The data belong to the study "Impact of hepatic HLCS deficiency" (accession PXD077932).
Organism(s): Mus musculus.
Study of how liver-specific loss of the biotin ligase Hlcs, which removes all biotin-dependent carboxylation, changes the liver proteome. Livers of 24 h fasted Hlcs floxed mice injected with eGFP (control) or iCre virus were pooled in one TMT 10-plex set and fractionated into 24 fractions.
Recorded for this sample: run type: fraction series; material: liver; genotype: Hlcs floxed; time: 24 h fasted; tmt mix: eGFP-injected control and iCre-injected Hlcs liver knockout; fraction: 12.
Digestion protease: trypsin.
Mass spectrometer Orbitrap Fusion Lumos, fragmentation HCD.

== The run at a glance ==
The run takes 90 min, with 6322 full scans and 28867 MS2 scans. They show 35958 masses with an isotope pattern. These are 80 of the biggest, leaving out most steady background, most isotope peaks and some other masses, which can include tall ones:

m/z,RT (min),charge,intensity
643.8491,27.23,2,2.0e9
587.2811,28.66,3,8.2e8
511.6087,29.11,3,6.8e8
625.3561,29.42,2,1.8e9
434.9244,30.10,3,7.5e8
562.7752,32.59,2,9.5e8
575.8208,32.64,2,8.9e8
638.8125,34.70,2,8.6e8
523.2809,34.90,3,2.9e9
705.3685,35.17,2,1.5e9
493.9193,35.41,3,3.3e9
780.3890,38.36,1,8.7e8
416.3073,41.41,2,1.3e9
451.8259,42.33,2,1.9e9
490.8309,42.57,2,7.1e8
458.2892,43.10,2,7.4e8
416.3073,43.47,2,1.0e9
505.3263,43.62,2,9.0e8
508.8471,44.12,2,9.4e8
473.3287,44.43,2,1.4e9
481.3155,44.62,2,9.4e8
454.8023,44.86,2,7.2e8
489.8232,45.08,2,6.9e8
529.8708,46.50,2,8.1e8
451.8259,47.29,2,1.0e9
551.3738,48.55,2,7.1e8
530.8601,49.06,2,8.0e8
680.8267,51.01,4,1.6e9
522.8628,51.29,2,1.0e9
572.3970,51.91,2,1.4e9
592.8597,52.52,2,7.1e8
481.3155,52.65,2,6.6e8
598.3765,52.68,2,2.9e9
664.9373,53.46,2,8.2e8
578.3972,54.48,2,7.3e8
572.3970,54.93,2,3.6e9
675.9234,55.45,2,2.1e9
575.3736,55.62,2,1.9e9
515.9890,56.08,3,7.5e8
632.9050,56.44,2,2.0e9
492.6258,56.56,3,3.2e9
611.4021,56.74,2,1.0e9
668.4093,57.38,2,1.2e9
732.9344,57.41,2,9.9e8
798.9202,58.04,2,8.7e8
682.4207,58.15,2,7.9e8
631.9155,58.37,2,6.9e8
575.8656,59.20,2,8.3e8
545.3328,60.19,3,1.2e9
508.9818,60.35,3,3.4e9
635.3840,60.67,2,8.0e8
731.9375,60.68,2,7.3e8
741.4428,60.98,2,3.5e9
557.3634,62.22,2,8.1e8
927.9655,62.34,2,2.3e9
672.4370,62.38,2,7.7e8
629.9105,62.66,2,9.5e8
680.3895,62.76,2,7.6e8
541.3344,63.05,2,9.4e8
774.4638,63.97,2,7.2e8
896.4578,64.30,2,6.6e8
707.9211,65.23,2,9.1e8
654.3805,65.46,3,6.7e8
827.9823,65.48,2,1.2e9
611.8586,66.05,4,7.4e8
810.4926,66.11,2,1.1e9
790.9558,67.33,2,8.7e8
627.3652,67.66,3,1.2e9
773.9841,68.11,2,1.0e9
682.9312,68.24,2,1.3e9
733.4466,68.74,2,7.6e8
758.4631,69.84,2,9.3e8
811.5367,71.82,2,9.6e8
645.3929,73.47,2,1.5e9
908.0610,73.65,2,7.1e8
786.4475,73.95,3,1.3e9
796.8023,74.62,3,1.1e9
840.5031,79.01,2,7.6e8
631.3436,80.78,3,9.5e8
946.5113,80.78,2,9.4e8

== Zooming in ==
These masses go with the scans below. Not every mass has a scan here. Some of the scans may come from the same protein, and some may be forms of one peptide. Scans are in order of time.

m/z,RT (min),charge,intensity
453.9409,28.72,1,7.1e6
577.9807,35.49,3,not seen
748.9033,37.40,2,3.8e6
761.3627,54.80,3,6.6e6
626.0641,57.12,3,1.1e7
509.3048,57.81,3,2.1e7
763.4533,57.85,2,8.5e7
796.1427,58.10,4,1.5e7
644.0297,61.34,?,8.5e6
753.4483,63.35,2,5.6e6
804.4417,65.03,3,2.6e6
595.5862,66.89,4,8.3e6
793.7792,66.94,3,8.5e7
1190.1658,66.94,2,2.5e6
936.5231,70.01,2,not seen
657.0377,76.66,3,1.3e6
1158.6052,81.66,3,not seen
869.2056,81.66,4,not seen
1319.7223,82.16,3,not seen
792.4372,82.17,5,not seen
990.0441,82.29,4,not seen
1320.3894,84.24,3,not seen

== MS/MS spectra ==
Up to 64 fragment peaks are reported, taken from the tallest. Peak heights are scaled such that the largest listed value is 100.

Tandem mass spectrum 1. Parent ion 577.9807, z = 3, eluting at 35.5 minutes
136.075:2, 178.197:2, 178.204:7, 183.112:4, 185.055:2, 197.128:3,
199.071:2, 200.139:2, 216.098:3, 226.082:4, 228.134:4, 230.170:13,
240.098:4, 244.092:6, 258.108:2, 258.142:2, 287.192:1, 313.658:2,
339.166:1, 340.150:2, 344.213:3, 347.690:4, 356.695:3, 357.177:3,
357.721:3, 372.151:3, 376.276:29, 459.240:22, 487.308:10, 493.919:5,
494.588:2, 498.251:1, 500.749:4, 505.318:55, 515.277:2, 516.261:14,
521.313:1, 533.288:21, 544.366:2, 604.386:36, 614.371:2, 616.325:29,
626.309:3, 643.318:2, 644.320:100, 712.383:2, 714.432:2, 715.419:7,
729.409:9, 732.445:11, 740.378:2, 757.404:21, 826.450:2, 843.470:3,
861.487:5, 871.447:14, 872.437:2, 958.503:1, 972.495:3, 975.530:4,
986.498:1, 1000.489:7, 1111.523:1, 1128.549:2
Match: [TMT6plex]-GGDGQINEQVEK[TMT6plex]
Posterior probability: 99%
Source protein: Peroxisomal membrane protein PEX14 (Pex14, Q9R0A0)
Identified fragments: 376.276 y1, 505.318 y2, 604.386 y3, 732.445 y4, 861.487 y5, 975.530 y6, 287.192 b1, 344.213 b2, 459.240 b3, 516.261 b4, 644.320 b5, 757.404 b6, 871.447 b7, 1000.489 b8, 1128.549 b9, 487.308 y2-18, 714.432 y4-18, 715.419 y4-17, 357.721 y4-18^2+, 843.470 y5-18, 958.503 y6-17, 498.251 b4-18, 626.309 b5-18, 740.378 b6-17, 1111.523 b9-17, 616.325 a5, 729.409 a6, 972.495 a8, 200.139 internal IN-28, 216.098 internal NE-28, 226.082 internal NE-18, 228.134 internal IN, 240.098 internal EQ-18, 244.092 internal NE, 258.108 internal EQ, 339.166 internal INE-18, 357.177 internal INE, 372.151 internal NEQ, 230.170 tag ion

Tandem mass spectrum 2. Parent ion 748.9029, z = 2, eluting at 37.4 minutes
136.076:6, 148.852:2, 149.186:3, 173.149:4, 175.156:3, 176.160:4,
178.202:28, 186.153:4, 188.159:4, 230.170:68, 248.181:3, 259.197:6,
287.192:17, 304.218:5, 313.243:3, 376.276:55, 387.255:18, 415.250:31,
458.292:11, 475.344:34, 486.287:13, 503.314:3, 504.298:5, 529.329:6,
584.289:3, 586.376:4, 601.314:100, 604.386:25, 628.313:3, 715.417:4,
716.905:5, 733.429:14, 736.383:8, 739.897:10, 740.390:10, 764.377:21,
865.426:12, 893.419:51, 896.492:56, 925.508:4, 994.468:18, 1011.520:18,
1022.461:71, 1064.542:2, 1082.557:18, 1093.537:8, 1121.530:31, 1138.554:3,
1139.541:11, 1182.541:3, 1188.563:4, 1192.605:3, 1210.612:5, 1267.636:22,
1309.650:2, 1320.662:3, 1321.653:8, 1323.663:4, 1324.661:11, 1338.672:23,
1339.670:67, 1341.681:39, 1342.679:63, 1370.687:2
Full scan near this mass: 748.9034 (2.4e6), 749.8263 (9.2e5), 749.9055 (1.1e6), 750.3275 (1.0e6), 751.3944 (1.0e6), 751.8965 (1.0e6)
Match: [TMT6plex]-GQADYEEVK[TMT6plex]
Posterior probability: 99%
Source protein: Homeobox protein cut-like 1 (Cux1, P53564)
Identified fragments: 376.276 y1, 475.344 y2, 604.386 y3, 733.429 y4, 896.492 y5, 1011.520 y6, 1082.557 y7, 1210.612 y8, 287.192 b1, 415.250 b2, 486.287 b3, 601.314 b4, 764.377 b5, 893.419 b6, 1022.461 b7, 1121.530 b8, 586.376 y3-18, 715.417 y4-18, 1064.542 y7-18, 1192.605 y8-18, 584.289 b4-17, 259.197 a1, 387.255 a2, 458.292 a3, 736.383 a5, 865.426 a6, 994.468 a7, 1093.537 a8, 739.897 p-18^2+, 740.390 p-17^2+, 136.076 Y immonium, 230.170 tag ion

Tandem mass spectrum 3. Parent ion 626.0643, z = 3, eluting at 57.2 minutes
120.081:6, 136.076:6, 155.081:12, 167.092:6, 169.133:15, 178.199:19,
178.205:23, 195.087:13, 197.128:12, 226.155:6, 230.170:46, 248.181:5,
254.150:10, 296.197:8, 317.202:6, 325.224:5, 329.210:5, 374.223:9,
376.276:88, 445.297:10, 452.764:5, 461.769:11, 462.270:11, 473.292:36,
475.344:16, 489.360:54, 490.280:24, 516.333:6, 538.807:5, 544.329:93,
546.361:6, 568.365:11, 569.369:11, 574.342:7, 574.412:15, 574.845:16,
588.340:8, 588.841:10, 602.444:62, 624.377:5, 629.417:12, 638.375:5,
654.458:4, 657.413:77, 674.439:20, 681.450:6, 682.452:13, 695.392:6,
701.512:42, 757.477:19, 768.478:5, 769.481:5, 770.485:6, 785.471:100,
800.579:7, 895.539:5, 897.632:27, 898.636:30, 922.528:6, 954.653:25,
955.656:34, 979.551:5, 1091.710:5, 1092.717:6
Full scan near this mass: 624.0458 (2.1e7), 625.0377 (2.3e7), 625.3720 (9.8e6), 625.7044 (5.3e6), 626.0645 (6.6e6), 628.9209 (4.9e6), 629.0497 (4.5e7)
Match: [TMT6plex]-SGVALQHGPVVLLK[TMT6plex]
Posterior probability: 99%
Source protein: Epididymis-specific alpha-mannosidase (Man2b2, O54782)
Identified fragments: 376.276 y1, 489.360 y2, 602.444 y3, 701.512 y4, 800.579 y5, 897.632 y6, 954.653 y7, 1091.710 y8, 546.361 y8^2+, 317.202 b1, 374.223 b2, 473.292 b3, 544.329 b4, 657.413 b5, 785.471 b6, 922.528 b7, 461.769 b7^2+, 979.551 b8, 490.280 b8^2+, 538.807 b9^2+, 588.340 b10^2+, 452.764 b7-18^2+, 445.297 a3, 516.333 a4, 629.417 a5, 757.477 a6, 155.081 internal GP, 167.092 internal HG-28, 169.133 internal PV-28, 195.087 internal HG, 197.128 internal PV, 254.150 internal GPV, 296.197 internal PVV, 230.170 tag ion, 462.270 b7^2+ isotope, 588.841 b10^2+ isotope, 898.636 y6 isotope, 1092.717 y8 isotope

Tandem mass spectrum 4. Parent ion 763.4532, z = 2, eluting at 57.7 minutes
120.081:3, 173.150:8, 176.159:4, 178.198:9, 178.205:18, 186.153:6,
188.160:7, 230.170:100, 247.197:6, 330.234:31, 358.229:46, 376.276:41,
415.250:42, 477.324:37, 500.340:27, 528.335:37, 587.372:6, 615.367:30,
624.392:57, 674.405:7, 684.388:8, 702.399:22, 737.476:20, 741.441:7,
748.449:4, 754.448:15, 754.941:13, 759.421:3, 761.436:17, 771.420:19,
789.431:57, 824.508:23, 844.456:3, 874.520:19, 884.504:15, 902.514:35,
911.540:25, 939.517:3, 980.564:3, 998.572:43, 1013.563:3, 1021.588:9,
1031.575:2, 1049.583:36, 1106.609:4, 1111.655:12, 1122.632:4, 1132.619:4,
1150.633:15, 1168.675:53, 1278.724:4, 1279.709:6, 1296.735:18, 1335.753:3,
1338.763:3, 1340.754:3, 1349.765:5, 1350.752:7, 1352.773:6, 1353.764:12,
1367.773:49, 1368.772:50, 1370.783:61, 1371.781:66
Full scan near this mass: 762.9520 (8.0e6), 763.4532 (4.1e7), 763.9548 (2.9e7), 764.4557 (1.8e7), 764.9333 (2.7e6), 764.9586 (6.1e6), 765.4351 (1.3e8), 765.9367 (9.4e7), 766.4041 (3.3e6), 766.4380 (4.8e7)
Match: [TMT6plex]-QGLSSSIFTK[TMT6plex]
Posterior probability: 99%
Source protein: Alpha-aminoadipic semialdehyde dehydrogenase (Aldh7a1, Q9DBF1)
Identified fragments: 376.276 y1, 477.324 y2, 624.392 y3, 737.476 y4, 824.508 y5, 911.540 y6, 998.572 y7, 1111.655 y8, 1168.675 y9, 358.229 b1, 415.250 b2, 528.335 b3, 615.367 b4, 702.399 b5, 789.431 b6, 902.514 b7, 1049.583 b8, 1150.633 b9, 980.564 y7-18, 684.388 b5-18, 771.420 b6-18, 884.504 b7-18, 1031.575 b8-18, 1132.619 b9-18, 330.234 a1, 500.340 a3, 587.372 a4, 674.405 a5, 761.436 a6, 874.520 a7, 1021.588 a8, 1122.632 a9, 754.448 p-18^2+, 754.941 p-17^2+, 120.081 F immonium, 230.170 tag ion

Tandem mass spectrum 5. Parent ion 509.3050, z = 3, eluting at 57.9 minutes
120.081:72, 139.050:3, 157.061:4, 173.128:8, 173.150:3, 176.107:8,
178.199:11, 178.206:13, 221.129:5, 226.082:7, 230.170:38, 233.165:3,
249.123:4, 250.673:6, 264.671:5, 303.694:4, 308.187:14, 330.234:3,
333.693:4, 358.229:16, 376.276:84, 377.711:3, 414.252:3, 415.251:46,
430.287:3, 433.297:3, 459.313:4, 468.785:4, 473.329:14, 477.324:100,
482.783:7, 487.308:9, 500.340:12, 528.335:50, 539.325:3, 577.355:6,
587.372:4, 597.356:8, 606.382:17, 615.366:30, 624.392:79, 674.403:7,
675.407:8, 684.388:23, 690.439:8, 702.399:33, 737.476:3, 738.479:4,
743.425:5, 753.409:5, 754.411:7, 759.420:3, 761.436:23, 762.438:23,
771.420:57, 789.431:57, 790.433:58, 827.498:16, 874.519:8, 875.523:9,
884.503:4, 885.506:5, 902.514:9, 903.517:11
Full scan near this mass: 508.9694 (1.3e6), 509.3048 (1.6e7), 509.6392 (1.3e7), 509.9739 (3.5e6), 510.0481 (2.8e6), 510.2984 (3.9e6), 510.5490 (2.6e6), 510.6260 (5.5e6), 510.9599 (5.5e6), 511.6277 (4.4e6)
The same neutral mass as scan 4, in a different charge state and at about the same time. Recurring here: scan 4's b4, b5, b6, b7, y1, y2, y3 and y4.
Match: [TMT6plex]-QGLSSSIFTK[TMT6plex]
Posterior probability: 99%
Source protein: Alpha-aminoadipic semialdehyde dehydrogenase (Aldh7a1, Q9DBF1)
Identified fragments: 376.276 y1, 477.324 y2, 624.392 y3, 737.476 y4, 358.229 b1, 415.251 b2, 528.335 b3, 615.366 b4, 702.399 b5, 789.431 b6, 902.514 b7, 459.313 y2-18, 606.382 y3-18, 303.694 y3-18^2+, 597.356 b4-18, 684.388 b5-18, 771.420 b6-18, 884.503 b7-18, 330.234 a1, 500.340 a3, 587.372 a4, 674.403 a5, 761.436 a6, 874.519 a7, 221.129 internal FT-28, 249.123 internal FT, 120.081 F immonium, 230.170 tag ion, 790.433 b6 isotope, 875.523 a7 isotope

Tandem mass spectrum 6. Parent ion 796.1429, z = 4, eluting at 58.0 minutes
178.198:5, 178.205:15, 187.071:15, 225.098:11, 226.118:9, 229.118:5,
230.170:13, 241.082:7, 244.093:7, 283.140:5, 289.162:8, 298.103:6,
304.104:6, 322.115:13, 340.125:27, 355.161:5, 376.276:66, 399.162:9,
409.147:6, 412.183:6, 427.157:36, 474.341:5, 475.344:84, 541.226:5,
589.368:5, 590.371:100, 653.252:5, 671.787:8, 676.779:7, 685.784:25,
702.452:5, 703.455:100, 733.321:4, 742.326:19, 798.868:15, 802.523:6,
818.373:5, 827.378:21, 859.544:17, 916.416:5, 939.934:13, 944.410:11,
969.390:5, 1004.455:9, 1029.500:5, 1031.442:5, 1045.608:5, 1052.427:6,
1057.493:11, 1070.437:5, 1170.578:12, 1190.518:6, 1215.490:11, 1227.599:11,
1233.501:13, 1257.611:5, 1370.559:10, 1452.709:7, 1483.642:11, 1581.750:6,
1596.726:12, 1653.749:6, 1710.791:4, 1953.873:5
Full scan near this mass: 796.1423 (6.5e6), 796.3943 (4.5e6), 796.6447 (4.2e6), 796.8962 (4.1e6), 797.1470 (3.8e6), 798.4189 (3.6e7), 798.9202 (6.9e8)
Match: DSHSPEGSTATYHLLGPQEEGEGVLDVK[TMT6plex]
Posterior probability: 99%
Source protein: Peroxisomal membrane protein PEX14 (Pex14, Q9R0A0)
Identified fragments: 376.276 y1, 475.344 y2, 590.371 y3, 703.455 y4, 802.523 y5, 859.544 y6, 1045.608 y8, 340.125 b3, 427.157 b4, 653.252 b6, 969.390 b10, 1070.437 b11, 1233.501 b12, 1370.559 b13, 685.784 b13^2+, 1483.642 b14, 742.326 b14^2+, 1596.726 b15, 798.868 b15^2+, 1653.749 b16, 827.378 b16^2+, 939.934 b18^2+, 1004.455 b19^2+, 1190.518 b23^2+, 322.115 b3-18, 409.147 b4-18, 1052.427 b11-18, 1215.490 b12-18, 676.779 b13-18^2+, 733.321 b14-18^2+, 818.373 b16-18^2+, 399.162 a4, 187.071 internal EG, 225.098 internal SH, 226.118 internal PQ, 229.118 internal LD, 244.093 internal GEG, 283.140 internal GPQ, 355.161 internal PQE, 412.183 internal GPQE, 541.226 internal PQEEG, 230.170 tag ion

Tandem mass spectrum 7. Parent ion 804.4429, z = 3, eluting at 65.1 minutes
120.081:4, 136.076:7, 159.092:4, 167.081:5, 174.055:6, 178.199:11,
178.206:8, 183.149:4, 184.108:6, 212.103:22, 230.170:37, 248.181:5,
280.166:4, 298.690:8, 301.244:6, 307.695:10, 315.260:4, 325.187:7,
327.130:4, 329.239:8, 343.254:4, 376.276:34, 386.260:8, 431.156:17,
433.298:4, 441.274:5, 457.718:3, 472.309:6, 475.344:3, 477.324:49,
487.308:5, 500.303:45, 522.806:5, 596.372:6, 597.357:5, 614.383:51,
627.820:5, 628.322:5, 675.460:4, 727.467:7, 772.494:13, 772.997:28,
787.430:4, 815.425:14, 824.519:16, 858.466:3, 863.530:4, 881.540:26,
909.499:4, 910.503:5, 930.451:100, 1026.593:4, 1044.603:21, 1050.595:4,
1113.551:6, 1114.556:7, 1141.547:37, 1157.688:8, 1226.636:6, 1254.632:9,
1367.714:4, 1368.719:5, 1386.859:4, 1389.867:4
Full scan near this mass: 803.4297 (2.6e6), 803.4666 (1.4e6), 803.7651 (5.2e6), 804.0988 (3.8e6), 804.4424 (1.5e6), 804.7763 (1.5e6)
Match: [TMT6plex]-VGNPW[Dioxidation]DPNILYGPLHTK[TMT6plex]
Posterior probability: 90%
Source protein: Alpha-aminoadipic semialdehyde dehydrogenase (Aldh7a1, Q9DBF1)
Identified fragments: 376.276 y1, 477.324 y2, 614.383 y3, 307.695 y3^2+, 727.467 y4, 824.519 y5, 881.540 y6, 441.274 y6^2+, 1044.603 y7, 522.806 y7^2+, 1157.688 y8, 329.239 b1, 386.260 b2, 500.303 b3, 597.357 b4, 815.425 b5, 930.451 b6, 1141.547 b8, 1254.632 b9, 1367.714 b10, 596.372 y3-18, 298.690 y3-18^2+, 863.530 y6-18, 1026.593 y7-18, 301.244 a1, 472.309 a3, 787.430 a5, 1113.551 a8, 1226.636 a9, 184.108 internal NP-28, 212.103 internal NP, 325.187 internal PNI, 327.130 internal DPN, 431.156 internal PW[Dioxidation]D, 136.076 Y immonium, 159.092 W immonium, 230.170 tag ion, 1114.556 a8 isotope, 1368.719 b10 isotope

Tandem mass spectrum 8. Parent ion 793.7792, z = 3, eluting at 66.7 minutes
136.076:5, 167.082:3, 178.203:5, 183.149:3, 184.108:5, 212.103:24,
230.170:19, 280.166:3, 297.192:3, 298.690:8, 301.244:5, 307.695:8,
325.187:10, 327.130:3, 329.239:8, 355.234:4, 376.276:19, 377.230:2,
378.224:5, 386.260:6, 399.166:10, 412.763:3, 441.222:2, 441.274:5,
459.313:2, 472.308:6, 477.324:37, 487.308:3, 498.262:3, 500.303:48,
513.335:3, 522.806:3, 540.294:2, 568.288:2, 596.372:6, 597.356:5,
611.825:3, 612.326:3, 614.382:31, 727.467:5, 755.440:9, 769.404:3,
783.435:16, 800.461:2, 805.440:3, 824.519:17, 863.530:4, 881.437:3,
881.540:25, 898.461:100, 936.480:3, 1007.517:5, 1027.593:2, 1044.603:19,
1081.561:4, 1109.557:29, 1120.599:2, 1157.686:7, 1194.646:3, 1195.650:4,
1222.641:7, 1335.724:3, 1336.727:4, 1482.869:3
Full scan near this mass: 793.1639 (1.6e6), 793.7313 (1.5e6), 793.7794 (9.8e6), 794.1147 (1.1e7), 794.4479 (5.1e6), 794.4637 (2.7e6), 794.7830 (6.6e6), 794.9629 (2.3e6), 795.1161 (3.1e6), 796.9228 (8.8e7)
Compared with scan 7, this peptide measures about 31.99 Da lighter. Shared peaks include that scan's y3^2+, y4, y5, y6, y6^2+, y7, y7^2+ and y8. Shifted by that mass: that scan's b5 to 783.435, b6 to 898.461, b8 to 1109.557, b9 to 1222.641, b10 to 1335.724.
Match: [TMT6plex]-VGNPWDPNILYGPLHTK[TMT6plex]
Posterior probability: 99%
Source protein: Alpha-aminoadipic semialdehyde dehydrogenase (Aldh7a1, Q9DBF1)
Identified fragments: 376.276 y1, 477.324 y2, 614.382 y3, 307.695 y3^2+, 727.467 y4, 824.519 y5, 412.763 y5^2+, 881.540 y6, 441.274 y6^2+, 1044.603 y7, 522.806 y7^2+, 1157.686 y8, 329.239 b1, 386.260 b2, 500.303 b3, 597.356 b4, 783.435 b5, 898.461 b6, 1109.557 b8, 1222.641 b9, 1335.724 b10, 459.313 y2-18, 596.372 y3-18, 298.690 y3-18^2+, 355.234 y4-18^2+, 863.530 y6-18, 881.437 b6-17, 301.244 a1, 472.308 a3, 755.440 a5, 1081.561 a8, 1194.646 a9, 184.108 internal NP-28, 212.103 internal NP, 325.187 internal PNI, 327.130 internal DPN, 399.166 internal PWD, 136.076 Y immonium, 230.170 tag ion, 1195.650 a9 isotope, 1336.727 b10 isotope

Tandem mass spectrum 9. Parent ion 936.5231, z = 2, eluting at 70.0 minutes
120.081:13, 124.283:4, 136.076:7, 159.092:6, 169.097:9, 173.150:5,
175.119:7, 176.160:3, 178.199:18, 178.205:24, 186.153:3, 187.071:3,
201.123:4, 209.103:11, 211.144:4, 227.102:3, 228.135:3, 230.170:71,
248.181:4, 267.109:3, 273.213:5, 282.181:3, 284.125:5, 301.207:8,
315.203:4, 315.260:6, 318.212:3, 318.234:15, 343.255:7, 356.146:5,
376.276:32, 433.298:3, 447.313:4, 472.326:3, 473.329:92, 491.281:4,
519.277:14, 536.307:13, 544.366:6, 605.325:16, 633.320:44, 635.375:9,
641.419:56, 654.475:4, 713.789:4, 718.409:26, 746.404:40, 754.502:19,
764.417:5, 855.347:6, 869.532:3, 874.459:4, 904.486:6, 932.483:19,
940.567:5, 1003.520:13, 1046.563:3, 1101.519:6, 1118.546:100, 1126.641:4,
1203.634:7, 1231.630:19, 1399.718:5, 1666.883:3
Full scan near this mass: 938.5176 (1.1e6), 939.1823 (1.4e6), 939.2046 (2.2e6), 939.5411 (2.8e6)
Match: [TMT6plex]-AW[Dioxidation]NIWADIPAPK[TMT6plex]
Posterior probability: 90%
Source protein: Alpha-aminoadipic semialdehyde dehydrogenase (Aldh7a1, Q9DBF1)
Identified fragments: 376.276 y1, 473.329 y2, 544.366 y3, 641.419 y4, 754.502 y5, 869.532 y6, 940.567 y7, 1126.641 y8, 301.207 b1, 519.277 b2, 633.320 b3, 746.404 b4, 932.483 b5, 1003.520 b6, 1118.546 b7, 1231.630 b8, 1399.718 b10, 1101.519 b7-17, 273.213 a1, 491.281 a2, 605.325 a3, 718.409 a4, 904.486 a5, 1203.634 a8, 169.097 internal PA, 187.071 internal AD, 211.144 internal IP, 228.135 internal NI, 282.181 internal IPA, 159.092 W immonium, 230.170 tag ion

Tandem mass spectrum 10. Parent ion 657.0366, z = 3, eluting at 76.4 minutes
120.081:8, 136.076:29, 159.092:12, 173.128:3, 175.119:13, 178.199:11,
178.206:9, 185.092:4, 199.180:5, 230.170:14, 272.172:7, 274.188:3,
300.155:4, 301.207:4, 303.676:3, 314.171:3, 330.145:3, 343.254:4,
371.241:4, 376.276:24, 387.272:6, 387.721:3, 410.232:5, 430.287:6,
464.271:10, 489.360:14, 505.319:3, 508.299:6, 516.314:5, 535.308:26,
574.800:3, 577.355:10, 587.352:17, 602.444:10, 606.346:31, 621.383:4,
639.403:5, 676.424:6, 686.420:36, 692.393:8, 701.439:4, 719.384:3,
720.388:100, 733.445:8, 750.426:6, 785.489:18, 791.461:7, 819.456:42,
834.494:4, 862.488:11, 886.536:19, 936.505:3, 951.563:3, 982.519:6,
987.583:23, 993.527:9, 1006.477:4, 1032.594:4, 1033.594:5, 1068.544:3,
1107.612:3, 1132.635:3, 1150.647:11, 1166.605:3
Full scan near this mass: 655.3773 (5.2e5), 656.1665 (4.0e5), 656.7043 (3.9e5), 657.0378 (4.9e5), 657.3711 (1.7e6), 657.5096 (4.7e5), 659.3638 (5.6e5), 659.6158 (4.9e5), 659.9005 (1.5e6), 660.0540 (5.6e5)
Match: [TMT6plex]-AYAANVYTTVVAELVR
Posterior probability: 99%
Source protein: Epididymis-specific alpha-mannosidase (Man2b2, O54782)
Identified fragments: 175.119 y1, 274.188 y2, 387.272 y3, 516.314 y4, 587.352 y5, 686.420 y6, 785.489 y7, 886.536 y8, 987.583 y9, 1150.647 y10, 301.207 b1, 464.271 b2, 535.308 b3, 606.346 b4, 720.388 b5, 819.456 b6, 982.519 b7, 1132.635 y10-18, 1166.605 b9-18, 692.393 a5, 791.461 a6, 300.155 internal VAE, 314.171 internal AEL, 136.076 Y immonium, 230.170 tag ion

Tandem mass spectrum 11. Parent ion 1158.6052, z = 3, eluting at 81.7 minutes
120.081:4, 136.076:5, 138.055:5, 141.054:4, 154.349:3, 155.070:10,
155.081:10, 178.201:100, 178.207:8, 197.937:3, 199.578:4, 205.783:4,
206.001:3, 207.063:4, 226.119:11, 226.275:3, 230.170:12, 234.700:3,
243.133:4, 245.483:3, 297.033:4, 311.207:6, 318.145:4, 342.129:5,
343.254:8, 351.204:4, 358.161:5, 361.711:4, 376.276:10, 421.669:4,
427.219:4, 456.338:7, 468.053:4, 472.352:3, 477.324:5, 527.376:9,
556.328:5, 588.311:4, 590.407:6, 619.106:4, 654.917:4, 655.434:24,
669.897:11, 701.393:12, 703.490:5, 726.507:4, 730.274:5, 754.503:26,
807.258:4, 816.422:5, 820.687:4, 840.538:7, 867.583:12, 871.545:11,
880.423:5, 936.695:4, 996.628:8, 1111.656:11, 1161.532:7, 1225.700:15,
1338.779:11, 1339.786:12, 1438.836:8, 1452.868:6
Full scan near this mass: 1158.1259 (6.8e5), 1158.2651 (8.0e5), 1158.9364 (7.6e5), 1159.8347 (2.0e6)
Match: [TMT6plex]-IIAQVLEDNLLPGAIC[Carbamidomethyl]SLVC[Carbamidomethyl]GGADIGTTM[Oxidation]AR
Posterior probability: 90%
Source protein: Alpha-aminoadipic semialdehyde dehydrogenase (Aldh7a1, Q9DBF1)
Identified fragments: 880.423 y8, 343.254 b1, 456.338 b2, 527.376 b3, 655.434 b4, 754.503 b5, 867.583 b6, 996.628 b7, 1111.656 b8, 1225.700 b9, 1338.779 b10, 588.311 y6-64, 318.145 y6-17^2+, 701.393 y7-64, 816.422 y8-64, 1161.532 y12-64, 726.507 a5, 226.119 internal PGA, 358.161 internal LED, 230.170 tag ion, 1339.786 b10 isotope

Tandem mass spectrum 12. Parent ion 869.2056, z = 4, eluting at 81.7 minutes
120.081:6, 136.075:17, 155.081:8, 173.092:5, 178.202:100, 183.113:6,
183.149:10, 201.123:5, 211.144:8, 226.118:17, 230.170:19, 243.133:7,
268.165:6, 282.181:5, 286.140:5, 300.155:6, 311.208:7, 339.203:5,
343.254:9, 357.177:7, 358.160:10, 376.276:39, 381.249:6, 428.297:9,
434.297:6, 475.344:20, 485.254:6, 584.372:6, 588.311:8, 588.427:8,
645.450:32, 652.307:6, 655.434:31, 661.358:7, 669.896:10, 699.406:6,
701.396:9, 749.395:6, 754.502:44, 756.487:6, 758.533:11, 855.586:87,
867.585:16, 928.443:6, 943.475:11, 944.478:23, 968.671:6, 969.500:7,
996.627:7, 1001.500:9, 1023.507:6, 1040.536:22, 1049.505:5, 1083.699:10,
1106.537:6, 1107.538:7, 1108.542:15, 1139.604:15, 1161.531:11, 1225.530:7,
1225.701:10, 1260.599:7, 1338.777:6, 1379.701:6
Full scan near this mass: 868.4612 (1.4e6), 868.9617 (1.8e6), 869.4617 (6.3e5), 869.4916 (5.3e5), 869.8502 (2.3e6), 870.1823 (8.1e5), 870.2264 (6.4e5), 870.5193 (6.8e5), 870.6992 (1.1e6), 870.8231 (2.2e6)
Same neutral mass as scan 11, in a different charge state and at about the same time. The peaks in common include scan 11's b1, b4, b5, b6, b7, b9 and b10.
Match: [TMT6plex]-IIAQVLEDNLLPGAIC[Carbamidomethyl]SLVC[Carbamidomethyl]GGADIGTTM[Oxidation]AR
Posterior probability: 90%
Source protein: Alpha-aminoadipic semialdehyde dehydrogenase (Aldh7a1, Q9DBF1)
Identified fragments: 652.307 y6, 1225.530 y12, 343.254 b1, 655.434 b4, 754.502 b5, 867.585 b6, 996.627 b7, 1225.701 b9, 1338.777 b10, 588.311 y6-64, 701.396 y7-64, 944.478 y10-64, 1001.500 y11-64, 1161.531 y12-64, 1260.599 y13-64, 230.170 tag ion

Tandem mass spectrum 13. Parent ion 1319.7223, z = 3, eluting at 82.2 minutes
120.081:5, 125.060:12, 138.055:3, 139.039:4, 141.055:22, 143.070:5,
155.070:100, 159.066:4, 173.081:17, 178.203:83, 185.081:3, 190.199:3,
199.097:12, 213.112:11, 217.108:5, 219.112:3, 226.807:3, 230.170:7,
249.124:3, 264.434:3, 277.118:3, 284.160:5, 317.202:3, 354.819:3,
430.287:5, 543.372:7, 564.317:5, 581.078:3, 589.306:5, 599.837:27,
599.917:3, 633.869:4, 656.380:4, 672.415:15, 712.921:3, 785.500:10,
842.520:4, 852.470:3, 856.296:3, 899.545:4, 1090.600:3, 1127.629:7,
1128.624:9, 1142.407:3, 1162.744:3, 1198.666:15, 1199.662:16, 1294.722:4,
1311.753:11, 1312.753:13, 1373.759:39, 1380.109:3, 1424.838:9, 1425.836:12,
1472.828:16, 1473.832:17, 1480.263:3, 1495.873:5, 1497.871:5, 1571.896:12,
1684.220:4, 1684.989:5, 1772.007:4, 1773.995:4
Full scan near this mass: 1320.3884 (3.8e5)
Match: [TMT6plex]-SLLELGGNNAIIAFEDADLSLVVPSVLFAAVGTAGQR
Posterior probability: 99%
Source protein: Alpha-aminoadipic semialdehyde dehydrogenase (Aldh7a1, Q9DBF1)
Identified fragments: 589.306 y6, 1090.600 y11, 1373.759 y14, 1472.828 y15, 1571.896 y16, 1684.989 y17, 317.202 b1, 430.287 b2, 543.372 b3, 672.415 b4, 785.500 b5, 842.520 b6, 899.545 b7, 1127.629 b9, 1198.666 b10, 1311.753 b11, 1424.838 b12, 1495.873 b13, 1294.722 b11-17, 284.160 internal VPS, 120.081 F immonium, 230.170 tag ion, 1128.624 b9 isotope, 1199.662 b10 isotope, 1312.753 b11 isotope, 1425.836 b12 isotope, 1473.832 y15 isotope

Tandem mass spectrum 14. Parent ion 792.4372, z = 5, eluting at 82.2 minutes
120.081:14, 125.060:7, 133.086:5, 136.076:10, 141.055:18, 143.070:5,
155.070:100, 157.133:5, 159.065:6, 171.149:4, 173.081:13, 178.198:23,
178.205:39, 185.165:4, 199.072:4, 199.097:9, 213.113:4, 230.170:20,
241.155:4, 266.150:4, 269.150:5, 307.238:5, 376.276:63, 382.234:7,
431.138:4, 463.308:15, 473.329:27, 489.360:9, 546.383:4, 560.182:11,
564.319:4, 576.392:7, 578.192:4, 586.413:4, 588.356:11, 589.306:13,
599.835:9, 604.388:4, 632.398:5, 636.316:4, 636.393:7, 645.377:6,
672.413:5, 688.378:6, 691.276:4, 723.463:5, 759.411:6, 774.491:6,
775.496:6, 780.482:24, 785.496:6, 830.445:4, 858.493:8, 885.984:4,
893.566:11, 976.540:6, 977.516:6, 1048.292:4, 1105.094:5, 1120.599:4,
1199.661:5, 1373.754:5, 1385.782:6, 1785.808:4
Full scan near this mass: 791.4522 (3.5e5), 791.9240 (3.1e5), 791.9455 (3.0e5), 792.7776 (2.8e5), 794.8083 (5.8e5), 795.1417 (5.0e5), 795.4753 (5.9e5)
Match: [TMT6plex]-SLLELGGNNAIIAFEDADLSLVVPSVLFAAVGTAGQR selected as M+1
Posterior probability: 60%
Alternatives: other, 40%
Source protein: Alpha-aminoadipic semialdehyde dehydrogenase (Aldh7a1, Q9DBF1), if the peptide is right
Identified fragments: 589.306 y6, 688.378 y7, 759.411 y8, 830.445 y9, 977.516 y10, 1373.754 y14, 672.413 b4, 785.496 b5, 120.081 F immonium, 230.170 tag ion

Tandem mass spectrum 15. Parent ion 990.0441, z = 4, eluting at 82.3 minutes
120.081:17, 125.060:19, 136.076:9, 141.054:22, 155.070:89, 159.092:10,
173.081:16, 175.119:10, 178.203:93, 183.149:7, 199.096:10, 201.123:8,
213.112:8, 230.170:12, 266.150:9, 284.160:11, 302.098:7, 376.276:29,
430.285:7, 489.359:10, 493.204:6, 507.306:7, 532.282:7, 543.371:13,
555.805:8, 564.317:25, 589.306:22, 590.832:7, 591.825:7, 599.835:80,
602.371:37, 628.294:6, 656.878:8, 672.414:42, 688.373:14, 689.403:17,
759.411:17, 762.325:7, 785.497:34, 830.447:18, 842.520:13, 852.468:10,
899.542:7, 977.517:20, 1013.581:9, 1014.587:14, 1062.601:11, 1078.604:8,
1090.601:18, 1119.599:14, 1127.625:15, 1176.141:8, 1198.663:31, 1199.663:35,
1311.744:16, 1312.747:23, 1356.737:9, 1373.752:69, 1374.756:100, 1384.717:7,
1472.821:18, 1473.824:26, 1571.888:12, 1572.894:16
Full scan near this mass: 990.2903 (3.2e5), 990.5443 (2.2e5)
The same neutral mass as scan 13, in a different charge state and at about the same time. Recurring here: scan 13's b9, b10, b11, y6, y11, y14, y15 and y16.
Match: [TMT6plex]-SLLELGGNNAIIAFEDADLSLVVPSVLFAAVGTAGQR
Posterior probability: 99%
Source protein: Alpha-aminoadipic semialdehyde dehydrogenase (Aldh7a1, Q9DBF1)
Identified fragments: 175.119 y1, 532.282 y5, 589.306 y6, 688.373 y7, 759.411 y8, 830.447 y9, 977.517 y10, 1090.601 y11, 1373.752 y14, 1472.821 y15, 1571.888 y16, 430.285 b2, 543.371 b3, 672.414 b4, 785.497 b5, 842.520 b6, 899.542 b7, 1013.581 b8, 1127.625 b9, 1198.663 b10, 1311.744 b11, 1356.737 y14-17, 266.150 internal VPS-18, 284.160 internal VPS, 302.098 internal DAD, 120.081 F immonium, 230.170 tag ion, 1199.663 b10 isotope, 1312.747 b11 isotope, 1374.756 y14 isotope, 1473.824 y15 isotope, 1572.894 y16 isotope

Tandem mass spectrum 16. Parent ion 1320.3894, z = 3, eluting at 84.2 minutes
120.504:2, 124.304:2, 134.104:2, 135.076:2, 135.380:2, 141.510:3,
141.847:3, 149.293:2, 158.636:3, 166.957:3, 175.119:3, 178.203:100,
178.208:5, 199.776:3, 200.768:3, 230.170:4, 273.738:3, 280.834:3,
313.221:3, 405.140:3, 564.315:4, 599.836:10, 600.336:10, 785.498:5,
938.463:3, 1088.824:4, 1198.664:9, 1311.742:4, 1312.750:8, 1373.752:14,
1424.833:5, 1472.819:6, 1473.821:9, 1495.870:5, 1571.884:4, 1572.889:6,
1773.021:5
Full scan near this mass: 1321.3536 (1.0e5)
Match: [TMT6plex]-SLLELGGNNAIIAFEDADLSLVVPSVLFAAVGTAGQR selected as M+2
Posterior probability: 90%
Source protein: Alpha-aminoadipic semialdehyde dehydrogenase (Aldh7a1, Q9DBF1)
Identified fragments: 175.119 y1, 1373.752 y14, 1472.819 y15, 1571.884 y16, 785.498 b5, 1198.664 b10, 1311.742 b11, 1424.833 b12, 1495.870 b13, 230.170 tag ion, 1312.750 b11 isotope, 1473.821 y15 isotope, 1572.889 y16 isotope

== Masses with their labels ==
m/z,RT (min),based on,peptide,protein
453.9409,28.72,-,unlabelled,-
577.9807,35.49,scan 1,[TMT6plex]-GGDGQINEQVEK[TMT6plex],Pex14
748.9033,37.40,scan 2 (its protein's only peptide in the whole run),[TMT6plex]-GQADYEEVK[TMT6plex],Cux1 (rests on one peptide)
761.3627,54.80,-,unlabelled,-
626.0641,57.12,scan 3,[TMT6plex]-SGVALQHGPVVLLK[TMT6plex],Man2b2
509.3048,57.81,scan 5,[TMT6plex]-QGLSSSIFTK[TMT6plex],Aldh7a1
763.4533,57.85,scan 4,[TMT6plex]-QGLSSSIFTK[TMT6plex],Aldh7a1
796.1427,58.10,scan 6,DSHSPEGSTATYHLLGPQEEGEGVLDVK[TMT6plex],Pex14
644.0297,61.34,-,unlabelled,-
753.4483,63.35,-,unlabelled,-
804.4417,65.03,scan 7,[TMT6plex]-VGNPW[Dioxidation]DPNILYGPLHTK[TMT6plex],Aldh7a1
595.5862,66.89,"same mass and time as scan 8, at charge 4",[TMT6plex]-VGNPWDPNILYGPLHTK[TMT6plex],Aldh7a1
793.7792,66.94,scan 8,[TMT6plex]-VGNPWDPNILYGPLHTK[TMT6plex],Aldh7a1
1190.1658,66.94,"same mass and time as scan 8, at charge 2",[TMT6plex]-VGNPWDPNILYGPLHTK[TMT6plex],Aldh7a1
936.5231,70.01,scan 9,[TMT6plex]-AW[Dioxidation]NIWADIPAPK[TMT6plex],Aldh7a1
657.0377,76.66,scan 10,[TMT6plex]-AYAANVYTTVVAELVR,Man2b2
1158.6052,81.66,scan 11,[TMT6plex]-IIAQVLEDNLLPGAIC[Carbamidomethyl]SLVC[Carbamidomethyl]GGADIGTTM[Oxidation]AR,Aldh7a1
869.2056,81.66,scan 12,[TMT6plex]-IIAQVLEDNLLPGAIC[Carbamidomethyl]SLVC[Carbamidomethyl]GGADIGTTM[Oxidation]AR,Aldh7a1
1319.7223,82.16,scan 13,[TMT6plex]-SLLELGGNNAIIAFEDADLSLVVPSVLFAAVGTAGQR,Aldh7a1
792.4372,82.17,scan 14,[TMT6plex]-SLLELGGNNAIIAFEDADLSLVVPSVLFAAVGTAGQR selected as M+1 (uncertain),"Aldh7a1, if the peptide is right"
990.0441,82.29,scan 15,[TMT6plex]-SLLELGGNNAIIAFEDADLSLVVPSVLFAAVGTAGQR,Aldh7a1
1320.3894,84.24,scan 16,[TMT6plex]-SLLELGGNNAIIAFEDADLSLVVPSVLFAAVGTAGQR selected as M+2,Aldh7a1

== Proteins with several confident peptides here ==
- Scans 1 and 6: 2 peptides of Peroxisomal membrane protein PEX14 (Pex14, Q9R0A0). These scans cover residues 279-306 and 351-362 of its 376 residues.
- Scans 3 and 10: 2 peptides of Epididymis-specific alpha-mannosidase (Man2b2, O54782). These scans cover residues 51-66 and 848-861 of its 1018 residues.
- Scans 4, 5, 7, 8, 9, 11, 12, 13, 15 and 16: 5 peptides of Alpha-aminoadipic semialdehyde dehydrogenase (Aldh7a1, Q9DBF1). These scans cover residues 98-109, 233-263, 293-329, 359-375 and 453-462 of its 539 residues. Scan 14 may belong here too.